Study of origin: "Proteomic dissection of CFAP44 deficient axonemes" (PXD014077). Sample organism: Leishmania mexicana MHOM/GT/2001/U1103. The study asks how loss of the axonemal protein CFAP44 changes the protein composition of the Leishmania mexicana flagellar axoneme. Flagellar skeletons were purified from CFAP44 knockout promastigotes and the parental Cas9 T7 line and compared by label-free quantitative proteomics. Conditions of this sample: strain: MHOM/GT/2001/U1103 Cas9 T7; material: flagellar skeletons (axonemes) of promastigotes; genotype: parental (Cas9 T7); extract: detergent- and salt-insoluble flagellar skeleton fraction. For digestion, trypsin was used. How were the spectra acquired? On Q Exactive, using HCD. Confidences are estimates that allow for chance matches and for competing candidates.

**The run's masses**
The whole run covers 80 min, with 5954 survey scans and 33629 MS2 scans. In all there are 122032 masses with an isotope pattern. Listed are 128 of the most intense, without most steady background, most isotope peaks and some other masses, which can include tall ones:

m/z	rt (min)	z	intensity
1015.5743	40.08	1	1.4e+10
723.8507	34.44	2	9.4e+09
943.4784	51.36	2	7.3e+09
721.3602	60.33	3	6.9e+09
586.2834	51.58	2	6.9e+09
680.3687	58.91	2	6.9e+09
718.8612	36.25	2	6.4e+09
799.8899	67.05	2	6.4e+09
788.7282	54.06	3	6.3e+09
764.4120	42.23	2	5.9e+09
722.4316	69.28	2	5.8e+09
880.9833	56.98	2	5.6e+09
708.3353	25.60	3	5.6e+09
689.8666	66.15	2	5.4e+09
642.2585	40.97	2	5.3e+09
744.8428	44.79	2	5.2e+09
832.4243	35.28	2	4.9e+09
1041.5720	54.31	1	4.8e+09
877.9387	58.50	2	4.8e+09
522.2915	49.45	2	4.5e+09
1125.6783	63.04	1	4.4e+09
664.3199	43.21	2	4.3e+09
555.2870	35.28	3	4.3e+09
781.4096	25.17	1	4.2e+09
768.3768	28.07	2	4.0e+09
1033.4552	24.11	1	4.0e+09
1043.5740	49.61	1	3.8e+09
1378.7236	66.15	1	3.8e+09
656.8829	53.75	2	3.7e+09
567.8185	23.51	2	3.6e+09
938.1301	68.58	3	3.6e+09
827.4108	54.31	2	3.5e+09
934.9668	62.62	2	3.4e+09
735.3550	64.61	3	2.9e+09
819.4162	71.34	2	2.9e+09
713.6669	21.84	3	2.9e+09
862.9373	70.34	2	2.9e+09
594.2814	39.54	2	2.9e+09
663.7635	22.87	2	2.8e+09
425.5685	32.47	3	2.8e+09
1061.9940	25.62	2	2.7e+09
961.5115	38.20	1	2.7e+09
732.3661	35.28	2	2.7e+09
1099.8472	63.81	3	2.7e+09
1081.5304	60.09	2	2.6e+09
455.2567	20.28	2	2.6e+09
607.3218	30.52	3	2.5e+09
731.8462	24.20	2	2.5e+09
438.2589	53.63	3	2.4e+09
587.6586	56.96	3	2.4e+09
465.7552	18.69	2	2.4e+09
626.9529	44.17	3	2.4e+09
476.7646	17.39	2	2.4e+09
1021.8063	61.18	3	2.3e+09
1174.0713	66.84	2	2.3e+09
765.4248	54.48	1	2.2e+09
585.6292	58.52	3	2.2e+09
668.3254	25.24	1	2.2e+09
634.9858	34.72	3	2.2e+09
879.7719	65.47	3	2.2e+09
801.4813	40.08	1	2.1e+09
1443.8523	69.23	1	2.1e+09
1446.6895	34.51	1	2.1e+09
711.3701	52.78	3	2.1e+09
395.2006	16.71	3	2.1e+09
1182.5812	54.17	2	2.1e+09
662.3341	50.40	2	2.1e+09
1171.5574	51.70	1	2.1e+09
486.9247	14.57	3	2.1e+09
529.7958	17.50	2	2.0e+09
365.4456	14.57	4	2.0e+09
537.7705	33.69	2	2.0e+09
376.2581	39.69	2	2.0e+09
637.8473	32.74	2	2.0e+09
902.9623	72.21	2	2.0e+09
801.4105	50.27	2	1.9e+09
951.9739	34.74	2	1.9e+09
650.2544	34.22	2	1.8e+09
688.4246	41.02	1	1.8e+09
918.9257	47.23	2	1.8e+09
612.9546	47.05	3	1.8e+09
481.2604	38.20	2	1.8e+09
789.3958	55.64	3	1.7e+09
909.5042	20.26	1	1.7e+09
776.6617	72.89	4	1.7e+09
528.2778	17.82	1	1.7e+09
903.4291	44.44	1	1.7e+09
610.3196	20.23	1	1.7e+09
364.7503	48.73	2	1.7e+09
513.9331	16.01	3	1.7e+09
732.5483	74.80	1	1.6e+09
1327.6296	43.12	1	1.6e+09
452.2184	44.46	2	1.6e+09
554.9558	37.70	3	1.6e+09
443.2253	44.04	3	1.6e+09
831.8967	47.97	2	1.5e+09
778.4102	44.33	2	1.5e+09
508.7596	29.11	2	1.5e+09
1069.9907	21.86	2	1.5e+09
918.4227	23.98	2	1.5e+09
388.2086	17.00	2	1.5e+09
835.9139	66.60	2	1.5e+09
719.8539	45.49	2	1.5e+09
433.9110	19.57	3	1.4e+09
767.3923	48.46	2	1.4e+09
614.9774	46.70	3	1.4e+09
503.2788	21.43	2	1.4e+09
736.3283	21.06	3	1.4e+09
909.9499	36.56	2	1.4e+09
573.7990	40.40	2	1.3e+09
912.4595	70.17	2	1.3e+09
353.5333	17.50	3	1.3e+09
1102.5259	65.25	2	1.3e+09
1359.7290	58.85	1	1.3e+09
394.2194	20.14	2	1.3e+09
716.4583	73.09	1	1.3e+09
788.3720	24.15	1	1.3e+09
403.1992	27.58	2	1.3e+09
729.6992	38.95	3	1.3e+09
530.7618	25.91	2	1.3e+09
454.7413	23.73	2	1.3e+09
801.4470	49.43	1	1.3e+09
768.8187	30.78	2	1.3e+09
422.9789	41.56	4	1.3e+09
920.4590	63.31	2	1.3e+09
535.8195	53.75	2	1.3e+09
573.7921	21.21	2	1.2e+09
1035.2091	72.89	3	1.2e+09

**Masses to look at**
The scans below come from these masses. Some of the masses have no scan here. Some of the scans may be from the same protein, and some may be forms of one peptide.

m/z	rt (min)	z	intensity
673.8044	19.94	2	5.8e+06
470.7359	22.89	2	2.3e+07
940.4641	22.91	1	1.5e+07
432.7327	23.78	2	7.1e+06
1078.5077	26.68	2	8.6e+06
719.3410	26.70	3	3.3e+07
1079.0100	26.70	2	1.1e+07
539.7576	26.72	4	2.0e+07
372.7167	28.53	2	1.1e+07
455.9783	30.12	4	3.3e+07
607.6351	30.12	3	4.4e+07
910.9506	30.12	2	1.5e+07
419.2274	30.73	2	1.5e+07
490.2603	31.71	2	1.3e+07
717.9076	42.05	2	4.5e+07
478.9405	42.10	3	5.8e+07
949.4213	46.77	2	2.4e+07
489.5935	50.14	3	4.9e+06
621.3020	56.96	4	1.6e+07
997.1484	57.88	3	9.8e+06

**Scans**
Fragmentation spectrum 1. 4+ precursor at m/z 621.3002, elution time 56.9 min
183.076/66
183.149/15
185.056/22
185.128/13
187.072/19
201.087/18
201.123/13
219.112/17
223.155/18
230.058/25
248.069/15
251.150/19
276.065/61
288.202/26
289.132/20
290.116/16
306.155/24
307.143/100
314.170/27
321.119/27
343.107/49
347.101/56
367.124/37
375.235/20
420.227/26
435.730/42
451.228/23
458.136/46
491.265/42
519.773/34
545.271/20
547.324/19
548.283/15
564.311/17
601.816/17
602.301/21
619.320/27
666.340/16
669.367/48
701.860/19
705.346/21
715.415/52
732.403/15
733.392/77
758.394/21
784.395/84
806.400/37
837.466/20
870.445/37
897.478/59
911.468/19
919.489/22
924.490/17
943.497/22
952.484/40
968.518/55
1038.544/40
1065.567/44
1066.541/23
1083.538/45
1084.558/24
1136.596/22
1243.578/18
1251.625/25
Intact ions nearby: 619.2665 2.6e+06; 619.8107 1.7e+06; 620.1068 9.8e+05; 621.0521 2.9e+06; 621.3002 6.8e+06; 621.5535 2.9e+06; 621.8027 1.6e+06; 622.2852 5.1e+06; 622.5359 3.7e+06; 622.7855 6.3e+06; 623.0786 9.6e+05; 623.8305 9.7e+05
What it could be:
#1 EAC[Carbamidomethyl]DALDNALRVDPAHIEALC[Carbamidomethyl]K isolated at M+1 | speculative
#2 EAC[Carbamidomethyl]DALDN[Deamidated]ALRVDPAHIEALC[Carbamidomethyl]K | speculative
Protein: Uncharacterized protein (LMXM_29_3450, E9B1C1), if the peptide is right
Interpreted peaks, taking the likeliest candidate:
ion	m/z
y2	307.14
y3	420.23
y4	491.27
y6	733.39
y7	870.45
y7^2+	435.73
y9	1038.54
y9^2+	519.77
y16^2+	911.47
b2	201.09
y2-18	289.13
y2-17	290.12
y5-18	602.30
b2-18	183.08
b3-18	343.11
b4-18	458.14
int(PAH)	306.16
int(IEA)	314.17
int(AC[Carbamidomethyl]D)	347.10
int(AHIE)	451.23
int(PAHIE)	548.28
int(PAHIEA)	619.32

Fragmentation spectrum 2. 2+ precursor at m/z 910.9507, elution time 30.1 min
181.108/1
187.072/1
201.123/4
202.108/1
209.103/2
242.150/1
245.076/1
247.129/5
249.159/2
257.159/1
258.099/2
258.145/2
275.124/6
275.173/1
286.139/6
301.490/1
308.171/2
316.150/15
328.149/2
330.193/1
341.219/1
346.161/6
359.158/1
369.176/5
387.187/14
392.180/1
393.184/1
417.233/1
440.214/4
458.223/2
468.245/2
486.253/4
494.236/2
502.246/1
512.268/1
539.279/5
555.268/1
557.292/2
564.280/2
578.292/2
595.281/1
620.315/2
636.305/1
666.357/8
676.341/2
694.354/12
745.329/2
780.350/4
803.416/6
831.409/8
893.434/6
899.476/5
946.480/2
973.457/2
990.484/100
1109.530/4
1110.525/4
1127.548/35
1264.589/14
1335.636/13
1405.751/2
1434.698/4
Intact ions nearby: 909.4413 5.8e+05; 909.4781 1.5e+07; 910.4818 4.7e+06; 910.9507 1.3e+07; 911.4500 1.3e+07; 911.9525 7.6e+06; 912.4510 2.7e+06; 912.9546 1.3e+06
What it could be:
#1 TVDAVAHHPLC[Carbamidomethyl]TC[Carbamidomethyl]IAR | firm
Protein: Adenylosuccinate synthetase (LMXM_13_1190, E9APE3)
Interpreted peaks:
ion	m/z
y5	620.32
y6	780.35
y7	893.43
y8	990.48
y9	1127.55
y9^2+	564.28
y10	1264.59
y11	1335.64
y12	1434.70
b2	201.12
b3	316.15
b4	387.19
b5	486.25
b6	557.29
b7	694.35
b8	831.41
y4-17	502.25
y8-17	973.46
y9-18	1109.53
y9-17	1110.53
y9-18^2+	555.27
b4-18	369.18
b5-18	468.25
b6-18	539.28
b7-18	676.34
b10-18^2+	512.27
a7	666.36
a8	803.42
int(AH-28)	181.11
int(DA)	187.07
int(AH)	209.10
int(AVA)	242.15
int(HH-28)	247.13
int(HH)	275.12
int(VDA)	286.14
int(VAH)	308.17
int(AHH)	346.16

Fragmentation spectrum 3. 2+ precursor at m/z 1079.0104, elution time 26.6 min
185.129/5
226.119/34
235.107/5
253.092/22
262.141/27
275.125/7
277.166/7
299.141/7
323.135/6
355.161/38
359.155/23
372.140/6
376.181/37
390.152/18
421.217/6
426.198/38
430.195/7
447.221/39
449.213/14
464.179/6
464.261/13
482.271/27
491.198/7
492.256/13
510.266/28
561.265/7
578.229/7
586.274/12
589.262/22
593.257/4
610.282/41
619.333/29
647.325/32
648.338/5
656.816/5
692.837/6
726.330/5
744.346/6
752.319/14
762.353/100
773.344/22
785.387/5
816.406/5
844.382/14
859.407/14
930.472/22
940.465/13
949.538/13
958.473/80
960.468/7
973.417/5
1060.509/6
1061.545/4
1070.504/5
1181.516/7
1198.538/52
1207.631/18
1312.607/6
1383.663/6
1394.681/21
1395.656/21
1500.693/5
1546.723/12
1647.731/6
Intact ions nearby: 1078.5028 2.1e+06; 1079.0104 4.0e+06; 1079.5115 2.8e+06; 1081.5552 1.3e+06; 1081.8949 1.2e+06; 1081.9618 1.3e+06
What it could be:
#1 LASTHHDPVPQEAYYANDK isolated at M+1 | firm
Protein: Adenylosuccinate synthetase (LMXM_13_1190, E9APE3)
Interpreted peaks:
ion	m/z
y2	262.14
y3	376.18
y4	447.22
y5	610.28
y6	773.34
y7	844.38
y8	973.42
y10	1198.54
b2	185.13
b5	510.27
b6	647.33
b7	762.35
b8	859.41
b9	958.47
b12^2+	656.82
b13	1383.66
b14	1546.72
y3-17	359.16
y4-17	430.20
y5-17	593.26
y10-17	1181.52
b5-18	492.26
b7-18	744.35
b9-18	940.47
a5	482.27
a6	619.33
a9	930.47
int(PQ)	226.12
int(AY)	235.11
int(HD)	253.09
int(HH)	275.13
int(PQE)	355.16
int(HHD)	390.15
int(PQEA)	426.20
int(HDPV)	449.21
int(YAND)	464.18
int(THHD)	491.20
int(PQEAY)	589.26
int(PQEAYY)	752.32

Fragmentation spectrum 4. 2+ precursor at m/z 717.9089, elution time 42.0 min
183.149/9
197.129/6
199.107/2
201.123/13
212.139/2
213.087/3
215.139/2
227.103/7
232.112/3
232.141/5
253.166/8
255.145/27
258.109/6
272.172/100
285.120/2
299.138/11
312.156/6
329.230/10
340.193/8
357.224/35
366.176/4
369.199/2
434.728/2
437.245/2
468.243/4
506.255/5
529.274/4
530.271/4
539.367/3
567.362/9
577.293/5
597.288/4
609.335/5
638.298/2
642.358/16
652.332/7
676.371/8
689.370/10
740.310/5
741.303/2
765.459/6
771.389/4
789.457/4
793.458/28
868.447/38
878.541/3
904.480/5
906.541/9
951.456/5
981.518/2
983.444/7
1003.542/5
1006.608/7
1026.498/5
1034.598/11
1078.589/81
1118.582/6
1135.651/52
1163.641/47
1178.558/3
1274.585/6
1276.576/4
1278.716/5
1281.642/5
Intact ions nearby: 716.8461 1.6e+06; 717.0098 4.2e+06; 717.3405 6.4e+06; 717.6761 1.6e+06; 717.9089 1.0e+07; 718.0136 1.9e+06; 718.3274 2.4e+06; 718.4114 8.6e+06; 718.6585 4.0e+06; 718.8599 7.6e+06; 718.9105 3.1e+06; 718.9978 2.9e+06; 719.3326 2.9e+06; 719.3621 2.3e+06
What it could be:
#1 SLRPLPELQEPR | firm
Protein: Adenylosuccinate synthetase (LMXM_13_1190, E9APE3)
Interpreted peaks:
ion	m/z
y2	272.17
y4	529.27
y5	642.36
y7	868.45
y7^2+	434.73
y9	1078.59
b2	201.12
b3	357.22
b5	567.36
b7	793.46
b8	906.54
b9	1034.60
b10	1163.64
y2-17	255.15
y10-17^2+	609.34
a3	329.23
a5	539.37
a7	765.46
a8	878.54
a9	1006.61
a10	1135.65
int(PE-28)	199.11
int(PE)	227.10
int(QE)	258.11
int(PELQ)	468.24
int(PELQE)	597.29

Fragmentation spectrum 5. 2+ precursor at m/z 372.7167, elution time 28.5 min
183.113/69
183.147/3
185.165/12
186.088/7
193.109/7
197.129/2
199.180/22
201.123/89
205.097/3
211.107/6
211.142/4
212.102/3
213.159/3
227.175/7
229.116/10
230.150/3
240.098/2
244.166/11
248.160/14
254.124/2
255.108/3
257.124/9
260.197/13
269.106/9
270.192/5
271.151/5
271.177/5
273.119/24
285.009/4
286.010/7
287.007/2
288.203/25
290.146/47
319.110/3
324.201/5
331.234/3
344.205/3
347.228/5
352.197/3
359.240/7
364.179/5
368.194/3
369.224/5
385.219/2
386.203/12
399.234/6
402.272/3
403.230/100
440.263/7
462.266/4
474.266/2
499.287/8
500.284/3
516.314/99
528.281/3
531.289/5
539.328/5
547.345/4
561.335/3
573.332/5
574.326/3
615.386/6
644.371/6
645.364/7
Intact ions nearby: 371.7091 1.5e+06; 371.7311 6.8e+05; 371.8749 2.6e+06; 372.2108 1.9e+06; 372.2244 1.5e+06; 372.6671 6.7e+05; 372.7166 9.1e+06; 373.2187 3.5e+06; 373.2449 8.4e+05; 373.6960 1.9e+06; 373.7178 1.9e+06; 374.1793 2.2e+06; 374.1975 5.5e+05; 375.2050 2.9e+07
What it could be:
#1 DLNAALK | speculative
Protein: Uncharacterized protein (LMXM_29_3450, E9B1C1), if the peptide is right
Interpreted peaks:
ion	m/z
y2	260.20
y3	331.23
y4	402.27
y5	516.31
b2	229.12
y5-17	499.29
b2-18	211.11
a2	201.12
int(NAA)	257.12

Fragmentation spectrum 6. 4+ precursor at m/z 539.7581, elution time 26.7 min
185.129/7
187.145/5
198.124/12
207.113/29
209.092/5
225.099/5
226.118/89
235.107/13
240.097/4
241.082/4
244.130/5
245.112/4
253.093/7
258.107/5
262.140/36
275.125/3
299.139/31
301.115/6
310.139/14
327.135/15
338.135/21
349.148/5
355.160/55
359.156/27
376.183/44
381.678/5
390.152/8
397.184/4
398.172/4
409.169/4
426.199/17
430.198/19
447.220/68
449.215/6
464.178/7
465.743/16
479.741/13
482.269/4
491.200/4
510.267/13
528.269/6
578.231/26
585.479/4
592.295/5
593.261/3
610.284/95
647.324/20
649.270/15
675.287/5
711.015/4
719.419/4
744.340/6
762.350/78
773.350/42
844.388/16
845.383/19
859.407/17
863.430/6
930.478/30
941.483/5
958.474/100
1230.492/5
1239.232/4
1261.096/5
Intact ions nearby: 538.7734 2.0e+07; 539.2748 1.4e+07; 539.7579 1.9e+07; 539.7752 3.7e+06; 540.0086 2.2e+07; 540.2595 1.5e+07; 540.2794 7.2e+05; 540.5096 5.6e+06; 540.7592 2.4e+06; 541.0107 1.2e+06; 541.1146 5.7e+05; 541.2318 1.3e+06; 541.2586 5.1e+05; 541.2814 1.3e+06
What it could be:
#1 LASTHHDPVPQEAYYANDK | firm
Protein: Adenylosuccinate synthetase (LMXM_13_1190, E9APE3)
Interpreted peaks:
ion	m/z
y2	262.14
y3	376.18
y4	447.22
y5	610.28
y6	773.35
y7	844.39
b2	185.13
b5	510.27
b6	647.32
b7	762.35
b7^2+	381.68
b8	859.41
b9	958.47
b9^2+	479.74
b10^2+	528.27
b11^2+	592.30
y2-18	244.13
y2-17	245.11
y3-17	359.16
y5-17	593.26
b7-18	744.34
a5	482.27
a9	930.48
int(PQ-28)	198.12
int(AY-28)	207.11
int(HD-28)	225.10
int(PQ)	226.12
int(AY)	235.11
int(QE-18)	240.10
int(HD)	253.09
int(QE)	258.11
int(HH)	275.13
int(YY-28)	299.14
int(AND)	301.12
int(YY)	327.14
int(YAN)	349.15
int(PQE)	355.16
int(HHD)	390.15
int(ASTH)	397.18
int(AYY)	398.17
int(PQEA)	426.20
int(HDPV)	449.22
int(YAND)	464.18
int(THHD)	491.20

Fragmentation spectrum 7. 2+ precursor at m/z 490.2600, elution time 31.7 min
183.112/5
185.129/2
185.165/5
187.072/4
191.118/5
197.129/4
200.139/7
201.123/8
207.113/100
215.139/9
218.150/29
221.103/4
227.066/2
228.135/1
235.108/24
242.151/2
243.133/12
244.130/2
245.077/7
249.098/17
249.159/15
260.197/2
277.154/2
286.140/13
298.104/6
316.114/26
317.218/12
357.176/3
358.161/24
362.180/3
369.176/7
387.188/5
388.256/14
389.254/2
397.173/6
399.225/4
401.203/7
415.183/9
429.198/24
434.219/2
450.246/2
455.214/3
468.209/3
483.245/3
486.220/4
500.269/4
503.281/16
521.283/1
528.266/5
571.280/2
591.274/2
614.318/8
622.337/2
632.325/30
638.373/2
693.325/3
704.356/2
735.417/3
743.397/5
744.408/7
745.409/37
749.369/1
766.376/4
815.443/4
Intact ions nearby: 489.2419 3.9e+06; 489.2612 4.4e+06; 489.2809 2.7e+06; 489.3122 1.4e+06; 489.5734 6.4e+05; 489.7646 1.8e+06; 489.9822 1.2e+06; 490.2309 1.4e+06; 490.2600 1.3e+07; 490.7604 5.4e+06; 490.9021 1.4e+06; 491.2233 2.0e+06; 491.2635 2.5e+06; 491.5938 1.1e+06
What it could be:
#1 AYLEDAVAK | firm
Protein: Uncharacterized protein (LMXM_29_3450, E9B1C1)
Interpreted peaks:
ion	m/z
y2	218.15
y3	317.22
y4	388.26
y5	503.28
y6	632.33
y7	745.41
b2	235.11
y2-18	200.14
y2-17	201.12
y6-18	614.32
a2	207.11
int(DA)	187.07
int(LE-28)	215.14
int(ED-18)	227.07
int(AVA)	242.15
int(LE)	243.13
int(ED)	245.08
int(YL-28)	249.16
int(YL)	277.15
int(DAV)	286.14
int(EDA-18)	298.10
int(EDA)	316.11
int(DAVA)	357.18
int(LED)	358.16
int(EDAV)	415.18
int(LEDA)	429.20

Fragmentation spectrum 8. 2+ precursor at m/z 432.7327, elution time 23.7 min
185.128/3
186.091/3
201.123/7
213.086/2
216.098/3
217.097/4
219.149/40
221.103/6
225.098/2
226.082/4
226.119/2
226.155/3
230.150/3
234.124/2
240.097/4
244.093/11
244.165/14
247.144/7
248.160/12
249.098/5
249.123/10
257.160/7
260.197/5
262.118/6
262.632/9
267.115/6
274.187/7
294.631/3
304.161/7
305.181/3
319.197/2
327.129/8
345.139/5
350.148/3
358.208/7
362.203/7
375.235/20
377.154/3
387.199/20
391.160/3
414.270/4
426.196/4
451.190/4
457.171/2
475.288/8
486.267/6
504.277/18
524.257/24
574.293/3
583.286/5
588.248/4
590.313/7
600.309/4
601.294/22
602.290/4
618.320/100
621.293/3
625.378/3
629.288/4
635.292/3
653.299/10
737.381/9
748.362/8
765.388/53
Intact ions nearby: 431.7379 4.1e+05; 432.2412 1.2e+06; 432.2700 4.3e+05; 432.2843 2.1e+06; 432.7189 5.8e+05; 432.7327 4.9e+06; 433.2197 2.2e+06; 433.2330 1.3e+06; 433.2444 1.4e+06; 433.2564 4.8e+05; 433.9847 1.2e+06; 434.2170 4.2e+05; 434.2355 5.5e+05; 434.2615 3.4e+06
What it could be:
#1 VFNETVR | firm
Protein: Uncharacterized protein (LMXM_29_3450, E9B1C1)
Interpreted peaks:
ion	m/z
y2	274.19
y3	375.24
y4	504.28
y5	618.32
y6	765.39
b2	247.14
y2-17	257.16
y3-17	358.21
y4-18	486.27
y5-18	600.31
y5-17	601.29
y6-17	748.36
a2	219.15
int(TV)	201.12
int(NE-28)	216.10
int(NE-18)	226.08
int(FN-28)	234.12
int(NE)	244.09
int(FN)	262.12
int(NET-18)	327.13
int(NET)	345.14
int(FNE)	391.16

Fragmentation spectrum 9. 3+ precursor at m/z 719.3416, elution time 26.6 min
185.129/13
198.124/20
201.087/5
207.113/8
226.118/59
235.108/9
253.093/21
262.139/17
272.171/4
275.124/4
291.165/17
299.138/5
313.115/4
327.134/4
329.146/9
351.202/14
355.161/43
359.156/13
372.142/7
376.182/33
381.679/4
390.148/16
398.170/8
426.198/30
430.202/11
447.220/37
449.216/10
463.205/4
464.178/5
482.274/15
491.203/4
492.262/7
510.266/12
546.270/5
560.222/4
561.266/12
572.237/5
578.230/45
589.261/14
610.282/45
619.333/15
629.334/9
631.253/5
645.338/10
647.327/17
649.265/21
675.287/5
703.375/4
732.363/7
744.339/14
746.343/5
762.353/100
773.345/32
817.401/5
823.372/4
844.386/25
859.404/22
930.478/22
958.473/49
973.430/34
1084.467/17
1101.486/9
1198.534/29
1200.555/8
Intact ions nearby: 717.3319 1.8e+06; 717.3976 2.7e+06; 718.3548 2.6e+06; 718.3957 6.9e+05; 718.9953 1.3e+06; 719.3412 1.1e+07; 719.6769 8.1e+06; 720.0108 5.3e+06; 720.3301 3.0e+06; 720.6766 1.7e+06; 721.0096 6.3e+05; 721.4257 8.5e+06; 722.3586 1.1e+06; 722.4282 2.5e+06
The same neutral mass as scan 6, at another charge and at about the same time. Recurring here: that scan's b8, b9, y2, y3, y4, y5, y6 and y7.
What it could be:
#1 LASTHHDPVPQEAYYANDK | firm
Protein: Adenylosuccinate synthetase (LMXM_13_1190, E9APE3)
Interpreted peaks:
ion	m/z
y2	262.14
y3	376.18
y4	447.22
y5	610.28
y6	773.35
y7	844.39
y8	973.43
y9	1101.49
y10	1198.53
b2	185.13
b5	510.27
b6	647.33
b7	762.35
b7^2+	381.68
b8	859.40
b8^2+	430.20
b9	958.47
y3-17	359.16
y9-17	1084.47
y13-18^2+	746.34
b5-18	492.26
b7-18	744.34
a5	482.27
a6	619.33
a9	930.48
int(PQ-28)	198.12
int(EA)	201.09
int(AY-28)	207.11
int(PQ)	226.12
int(AY)	235.11
int(HD)	253.09
int(HH)	275.12
int(YY-28)	299.14
int(YY)	327.13
int(QEA)	329.15
int(PQE)	355.16
int(HHD)	390.15
int(AYY)	398.17
int(PQEA)	426.20
int(HDPV)	449.22
int(STHH)	463.21
int(YAND)	464.18
int(THHD)	491.20
int(PQEAY)	589.26

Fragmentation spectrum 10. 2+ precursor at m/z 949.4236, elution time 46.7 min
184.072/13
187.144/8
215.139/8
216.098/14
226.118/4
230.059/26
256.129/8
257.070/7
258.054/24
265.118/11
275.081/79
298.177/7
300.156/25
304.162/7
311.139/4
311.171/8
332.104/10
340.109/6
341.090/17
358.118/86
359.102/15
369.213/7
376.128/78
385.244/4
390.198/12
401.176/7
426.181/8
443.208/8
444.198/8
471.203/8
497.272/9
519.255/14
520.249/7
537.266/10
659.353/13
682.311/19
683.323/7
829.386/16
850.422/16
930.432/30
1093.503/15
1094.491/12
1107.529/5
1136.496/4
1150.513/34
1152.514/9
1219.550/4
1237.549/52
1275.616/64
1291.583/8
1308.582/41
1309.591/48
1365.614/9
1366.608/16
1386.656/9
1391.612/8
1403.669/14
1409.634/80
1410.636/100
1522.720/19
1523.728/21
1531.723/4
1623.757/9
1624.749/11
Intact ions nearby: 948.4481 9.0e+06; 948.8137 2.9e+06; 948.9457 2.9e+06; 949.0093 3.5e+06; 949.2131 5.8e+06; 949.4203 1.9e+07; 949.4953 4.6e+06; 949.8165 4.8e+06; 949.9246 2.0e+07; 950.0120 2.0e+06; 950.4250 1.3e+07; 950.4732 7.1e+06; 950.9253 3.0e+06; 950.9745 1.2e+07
What it could be:
#1 C[Carbamidomethyl]NTITASGYTFYTNER | firm
Protein: Adenylosuccinate synthetase (LMXM_13_1190, E9APE3)
Interpreted peaks:
ion	m/z
y2	304.16
y4	519.26
y5	682.31
y6	829.39
y7	930.43
y8	1093.50
y9	1150.51
y10	1237.55
y11	1308.58
y12	1409.63
y13	1522.72
y14	1623.76
b2	275.08
b3	376.13
y3-17	401.18
y10-18	1219.55
y12-18	1391.61
b2-18	257.07
b2-17	258.05
b3-18	358.12
b3-17	359.10
b4-18	471.20
int(TI-28)	187.14
int(TI)	215.14
int(NT)	216.10
int(YT)	265.12
int(FY)	311.14
y11 13C	1309.59
y12 13C	1410.64
y13 13C	1523.73
y14 13C	1624.75

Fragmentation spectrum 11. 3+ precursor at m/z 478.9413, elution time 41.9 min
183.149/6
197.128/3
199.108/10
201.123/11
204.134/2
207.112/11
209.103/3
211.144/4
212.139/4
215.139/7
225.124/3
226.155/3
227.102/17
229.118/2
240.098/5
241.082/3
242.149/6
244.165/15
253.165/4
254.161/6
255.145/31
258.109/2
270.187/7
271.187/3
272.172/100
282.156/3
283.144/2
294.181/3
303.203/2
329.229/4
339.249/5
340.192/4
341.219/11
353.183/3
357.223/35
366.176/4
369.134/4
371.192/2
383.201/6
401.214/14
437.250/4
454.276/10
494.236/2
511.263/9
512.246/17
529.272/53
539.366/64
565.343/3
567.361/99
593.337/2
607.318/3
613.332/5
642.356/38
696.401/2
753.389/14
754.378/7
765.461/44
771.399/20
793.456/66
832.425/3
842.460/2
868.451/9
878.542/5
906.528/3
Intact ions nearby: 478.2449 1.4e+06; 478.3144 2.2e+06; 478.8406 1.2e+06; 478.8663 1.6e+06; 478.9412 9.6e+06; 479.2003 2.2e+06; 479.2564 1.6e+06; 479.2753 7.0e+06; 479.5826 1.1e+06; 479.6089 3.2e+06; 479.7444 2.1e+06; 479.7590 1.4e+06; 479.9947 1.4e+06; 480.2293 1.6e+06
Same neutral mass as scan 4, in a different charge state and at about the same time. The peaks in common include scan 4's b2, b3, b5, b7, y2, y4, y5 and y7.
What it could be:
#1 SLRPLPELQEPR | firm
Protein: Adenylosuccinate synthetase (LMXM_13_1190, E9APE3)
Interpreted peaks:
ion	m/z
y2	272.17
y3	401.21
y4	529.27
y5	642.36
y6	771.40
y7	868.45
b2	201.12
b3	357.22
b4	454.28
b5	567.36
b7	793.46
y2-18	254.16
y2-17	255.15
y3-18	383.20
y4-18	511.26
y4-17	512.25
y6-18	753.39
y6-17	754.38
b4-17	437.25
a3	329.23
a5	539.37
a7	765.46
int(PL-28)	183.15
int(PE-28)	199.11
int(PL)	211.14
int(PE)	227.10
int(QE-18)	240.10
int(LQ)	242.15
int(QE)	258.11
int(ELQ-18)	353.18
int(ELQ)	371.19

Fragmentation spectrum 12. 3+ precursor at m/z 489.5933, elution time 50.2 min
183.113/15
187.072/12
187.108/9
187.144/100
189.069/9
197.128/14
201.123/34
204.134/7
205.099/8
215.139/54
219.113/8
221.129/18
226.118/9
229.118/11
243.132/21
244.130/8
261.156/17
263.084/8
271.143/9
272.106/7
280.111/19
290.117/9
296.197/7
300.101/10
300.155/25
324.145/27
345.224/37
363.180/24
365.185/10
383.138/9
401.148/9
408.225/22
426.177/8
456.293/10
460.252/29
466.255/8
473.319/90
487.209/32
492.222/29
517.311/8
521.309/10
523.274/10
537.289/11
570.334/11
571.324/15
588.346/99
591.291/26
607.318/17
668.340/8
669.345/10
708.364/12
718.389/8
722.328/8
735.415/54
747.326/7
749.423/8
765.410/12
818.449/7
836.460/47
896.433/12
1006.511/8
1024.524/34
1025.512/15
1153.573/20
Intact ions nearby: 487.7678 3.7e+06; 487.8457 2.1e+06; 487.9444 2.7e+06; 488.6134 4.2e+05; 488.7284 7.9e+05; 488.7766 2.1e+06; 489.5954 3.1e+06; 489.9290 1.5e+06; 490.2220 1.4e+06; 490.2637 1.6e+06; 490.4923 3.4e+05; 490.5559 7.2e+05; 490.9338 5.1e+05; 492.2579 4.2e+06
What it could be:
#1 VTLEGMTFN[Deamidated]GLRK | firm
Protein: Uncharacterized protein (LMXM_29_3450, E9B1C1)
Interpreted peaks:
ion	m/z
y4	473.32
y5	588.35
y6	735.42
y7	836.46
y9	1024.52
y10	1153.57
b2	201.12
y4-17	456.29
y5-17	571.32
y6-17	718.39
y7-18	818.45
y9-18	1006.51
b2-18	183.11
b3-18	296.20
int(GMT-18)	272.11
int(GMT)	290.12
int(LEG)	300.16

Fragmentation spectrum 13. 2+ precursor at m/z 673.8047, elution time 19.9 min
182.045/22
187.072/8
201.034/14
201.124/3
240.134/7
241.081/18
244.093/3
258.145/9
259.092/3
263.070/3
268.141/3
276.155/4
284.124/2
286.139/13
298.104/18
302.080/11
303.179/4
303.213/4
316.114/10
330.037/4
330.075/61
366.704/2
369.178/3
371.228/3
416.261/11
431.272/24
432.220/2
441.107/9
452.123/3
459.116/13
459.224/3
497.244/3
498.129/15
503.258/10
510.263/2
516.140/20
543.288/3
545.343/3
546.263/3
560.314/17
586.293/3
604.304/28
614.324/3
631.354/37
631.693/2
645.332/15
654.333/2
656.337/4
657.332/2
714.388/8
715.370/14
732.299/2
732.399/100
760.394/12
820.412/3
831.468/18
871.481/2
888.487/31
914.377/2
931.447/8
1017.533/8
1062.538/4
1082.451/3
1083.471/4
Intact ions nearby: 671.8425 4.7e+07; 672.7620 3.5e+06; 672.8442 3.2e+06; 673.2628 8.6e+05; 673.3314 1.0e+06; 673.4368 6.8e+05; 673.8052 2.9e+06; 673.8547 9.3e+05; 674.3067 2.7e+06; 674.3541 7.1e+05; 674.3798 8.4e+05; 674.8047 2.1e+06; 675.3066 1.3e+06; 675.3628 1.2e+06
What it could be:
#1 C[Pyro-carbamidomethyl]GEEGVTAEQRK | fair
Protein: Uncharacterized protein (LMXM_29_3450, E9B1C1), if the peptide is right
Interpreted peaks:
ion	m/z
y2	303.21
y3	431.27
y4	560.31
y5	631.35
y6	732.40
y6^2+	366.70
y7	831.47
y8	888.49
y9	1017.53
b2	201.03
b3	330.08
b4	459.12
b5	516.14
y4-17	543.29
y5-17	614.32
y6-18	714.39
y6-17	715.37
b4-18	441.11
b5-18	498.13
a3	302.08
int(GE)	187.07
int(VT)	201.12
int(GVT-18)	240.13
int(EE-18)	241.08
int(GVT)	258.15
int(EE)	259.09
int(EGV)	286.14
int(GEE-18)	298.10
int(GEE)	316.11

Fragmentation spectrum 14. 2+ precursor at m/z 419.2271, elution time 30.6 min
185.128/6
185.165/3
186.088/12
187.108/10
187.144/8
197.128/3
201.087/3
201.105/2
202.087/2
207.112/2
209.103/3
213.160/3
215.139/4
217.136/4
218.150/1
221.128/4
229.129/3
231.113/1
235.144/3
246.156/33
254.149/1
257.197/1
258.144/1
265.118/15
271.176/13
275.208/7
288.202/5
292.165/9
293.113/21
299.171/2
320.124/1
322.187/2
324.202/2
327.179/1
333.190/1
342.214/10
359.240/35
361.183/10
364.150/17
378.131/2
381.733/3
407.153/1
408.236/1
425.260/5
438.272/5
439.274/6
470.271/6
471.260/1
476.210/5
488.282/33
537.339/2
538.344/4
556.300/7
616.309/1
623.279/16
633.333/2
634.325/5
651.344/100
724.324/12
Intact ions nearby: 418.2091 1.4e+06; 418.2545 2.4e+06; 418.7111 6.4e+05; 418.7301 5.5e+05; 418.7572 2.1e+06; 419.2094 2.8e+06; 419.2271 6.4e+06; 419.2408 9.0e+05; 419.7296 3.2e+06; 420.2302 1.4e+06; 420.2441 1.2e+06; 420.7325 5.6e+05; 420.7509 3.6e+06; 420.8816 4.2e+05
What it could be:
#1 SVYEALR | firm
Protein: Adenylosuccinate synthetase (LMXM_13_1190, E9APE3)
Interpreted peaks:
ion	m/z
y2	288.20
y3	359.24
y4	488.28
y5	651.34
b2	187.11
y2-17	271.18
y3-17	342.21
y4-18	470.27
y4-17	471.26
y5-18	633.33
y5-17	634.33
int(AL)	185.13
int(EA)	201.09
int(YE-28)	265.12
int(YE)	293.11
int(YEA)	364.15

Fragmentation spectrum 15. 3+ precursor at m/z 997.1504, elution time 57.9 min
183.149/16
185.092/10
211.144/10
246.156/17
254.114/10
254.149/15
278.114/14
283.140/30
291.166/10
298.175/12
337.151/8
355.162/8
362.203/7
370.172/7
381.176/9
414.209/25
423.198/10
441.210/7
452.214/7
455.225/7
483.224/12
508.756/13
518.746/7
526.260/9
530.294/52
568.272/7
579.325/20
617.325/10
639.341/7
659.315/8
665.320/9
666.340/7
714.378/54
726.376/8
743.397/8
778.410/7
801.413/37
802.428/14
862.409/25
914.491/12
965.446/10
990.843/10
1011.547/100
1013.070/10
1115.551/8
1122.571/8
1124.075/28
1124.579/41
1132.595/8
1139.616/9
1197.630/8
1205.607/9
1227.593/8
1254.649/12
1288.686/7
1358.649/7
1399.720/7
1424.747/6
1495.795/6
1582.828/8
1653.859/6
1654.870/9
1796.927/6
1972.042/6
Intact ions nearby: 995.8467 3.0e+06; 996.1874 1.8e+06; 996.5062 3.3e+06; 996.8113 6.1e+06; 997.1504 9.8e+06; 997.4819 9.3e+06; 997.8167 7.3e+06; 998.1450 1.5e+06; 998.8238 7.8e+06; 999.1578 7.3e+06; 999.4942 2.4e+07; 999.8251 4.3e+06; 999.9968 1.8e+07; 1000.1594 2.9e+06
What it could be:
#1 YNNSSPGVSNALSPSSTAGWPLSPSPAAGSK isolated at M+1 | fair
#2 YNNSSPGVSN[Deamidated]ALSPSSTAGWPLSPSPAAGSK | speculative
Either deamidation, or the instrument picked a heavier isotope.
Protein: Adenylosuccinate synthetase (LMXM_13_1190, E9APE3)
Interpreted peaks, taking the likeliest candidate:
ion	m/z
y3	291.17
y4	362.20
y6	530.29
y7	617.33
y8	714.38
y9	801.41
y10	914.49
y11	1011.55
y12	1197.63
y13	1254.65
b2	278.11
int(PGV)	254.15
int(LSP)	298.18
int(PGVSN)	455.23
int(PGVSNA)	526.26

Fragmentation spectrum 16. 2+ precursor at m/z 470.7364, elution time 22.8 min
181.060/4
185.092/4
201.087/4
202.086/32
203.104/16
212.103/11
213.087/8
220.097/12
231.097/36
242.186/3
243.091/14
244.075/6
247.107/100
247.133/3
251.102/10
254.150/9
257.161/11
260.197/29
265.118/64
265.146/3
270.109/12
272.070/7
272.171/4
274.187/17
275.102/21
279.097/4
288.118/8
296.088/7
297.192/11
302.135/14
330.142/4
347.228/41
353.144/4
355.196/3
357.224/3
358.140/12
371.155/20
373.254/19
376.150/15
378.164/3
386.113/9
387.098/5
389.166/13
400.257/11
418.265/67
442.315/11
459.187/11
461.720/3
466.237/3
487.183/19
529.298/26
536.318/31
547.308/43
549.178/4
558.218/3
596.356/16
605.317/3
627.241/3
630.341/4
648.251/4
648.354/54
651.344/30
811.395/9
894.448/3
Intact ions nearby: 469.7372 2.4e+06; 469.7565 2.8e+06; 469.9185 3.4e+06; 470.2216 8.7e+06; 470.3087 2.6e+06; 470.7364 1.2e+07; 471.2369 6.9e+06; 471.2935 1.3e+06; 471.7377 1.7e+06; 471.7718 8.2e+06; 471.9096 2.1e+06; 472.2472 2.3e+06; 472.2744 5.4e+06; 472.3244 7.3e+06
What it could be:
#1 EYTEASLK | firm
Protein: Adenylosuccinate synthetase (LMXM_13_1190, E9APE3)
Interpreted peaks:
ion	m/z
y2	260.20
y3	347.23
y4	418.27
y5	547.31
y6	648.35
y2-18	242.19
y4-18	400.26
y5-18	529.30
y6-18	630.34
b2-18	275.10
b3-18	376.15
a2	265.12
int(EAS-18)	270.11
int(EAS)	288.12
int(TEA)	302.14
int(TEAS)	389.17

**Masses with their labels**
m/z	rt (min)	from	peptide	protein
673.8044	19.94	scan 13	C[Pyro-carbamidomethyl]GEEGVTAEQRK (uncertain)	Uncharacterized protein (E9B1C1), if the peptide is right
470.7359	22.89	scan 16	EYTEASLK	Adenylosuccinate synthetase (E9APE3)
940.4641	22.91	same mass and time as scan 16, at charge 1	EYTEASLK	Adenylosuccinate synthetase (E9APE3)
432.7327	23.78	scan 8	VFNETVR	Uncharacterized protein (E9B1C1)
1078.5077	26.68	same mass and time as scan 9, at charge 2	LASTHHDPVPQEAYYANDK	Adenylosuccinate synthetase (E9APE3)
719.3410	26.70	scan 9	LASTHHDPVPQEAYYANDK	Adenylosuccinate synthetase (E9APE3)
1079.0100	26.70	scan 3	LASTHHDPVPQEAYYANDK isolated at M+1	Adenylosuccinate synthetase (E9APE3)
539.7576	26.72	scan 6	LASTHHDPVPQEAYYANDK	Adenylosuccinate synthetase (E9APE3)
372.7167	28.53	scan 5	DLNAALK (only a guess)	Uncharacterized protein (E9B1C1), if the peptide is right
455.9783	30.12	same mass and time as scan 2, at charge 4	TVDAVAHHPLC[Carbamidomethyl]TC[Carbamidomethyl]IAR	Adenylosuccinate synthetase (E9APE3)
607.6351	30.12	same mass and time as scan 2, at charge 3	TVDAVAHHPLC[Carbamidomethyl]TC[Carbamidomethyl]IAR	Adenylosuccinate synthetase (E9APE3)
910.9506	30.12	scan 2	TVDAVAHHPLC[Carbamidomethyl]TC[Carbamidomethyl]IAR	Adenylosuccinate synthetase (E9APE3)
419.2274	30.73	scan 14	SVYEALR	Adenylosuccinate synthetase (E9APE3)
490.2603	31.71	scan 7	AYLEDAVAK	Uncharacterized protein (E9B1C1)
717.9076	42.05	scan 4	SLRPLPELQEPR	Adenylosuccinate synthetase (E9APE3)
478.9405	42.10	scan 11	SLRPLPELQEPR	Adenylosuccinate synthetase (E9APE3)
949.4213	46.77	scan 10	C[Carbamidomethyl]NTITASGYTFYTNER	Adenylosuccinate synthetase (E9APE3)
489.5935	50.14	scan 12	VTLEGMTFN[Deamidated]GLRK	Uncharacterized protein (E9B1C1)
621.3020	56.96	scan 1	EAC[Carbamidomethyl]DALDNALRVDPAHIEALC[Carbamidomethyl]K isolated at M+1 (only a guess)	Uncharacterized protein (E9B1C1), if the peptide is right
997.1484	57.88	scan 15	YNNSSPGVSNALSPSSTAGWPLSPSPAAGSK isolated at M+1 (uncertain)	Adenylosuccinate synthetase (E9APE3)

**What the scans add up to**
- Scans 2, 3, 4, 6, 9, 10, 11, 14, 15 and 16: 7 peptides of Adenylosuccinate synthetase (LMXM_13_1190, E9APE3). These scans cover residues 10-59, 114-129, 132-150, 154-161 and 189-204 of its 712 residues.
- Scans 7, 8 and 12: 3 peptides of Uncharacterized protein (LMXM_29_3450, E9B1C1). These scans cover residues 19-25, 143-151 and 177-189 of its 401 residues. Scans 1, 5 and 13 may belong here too.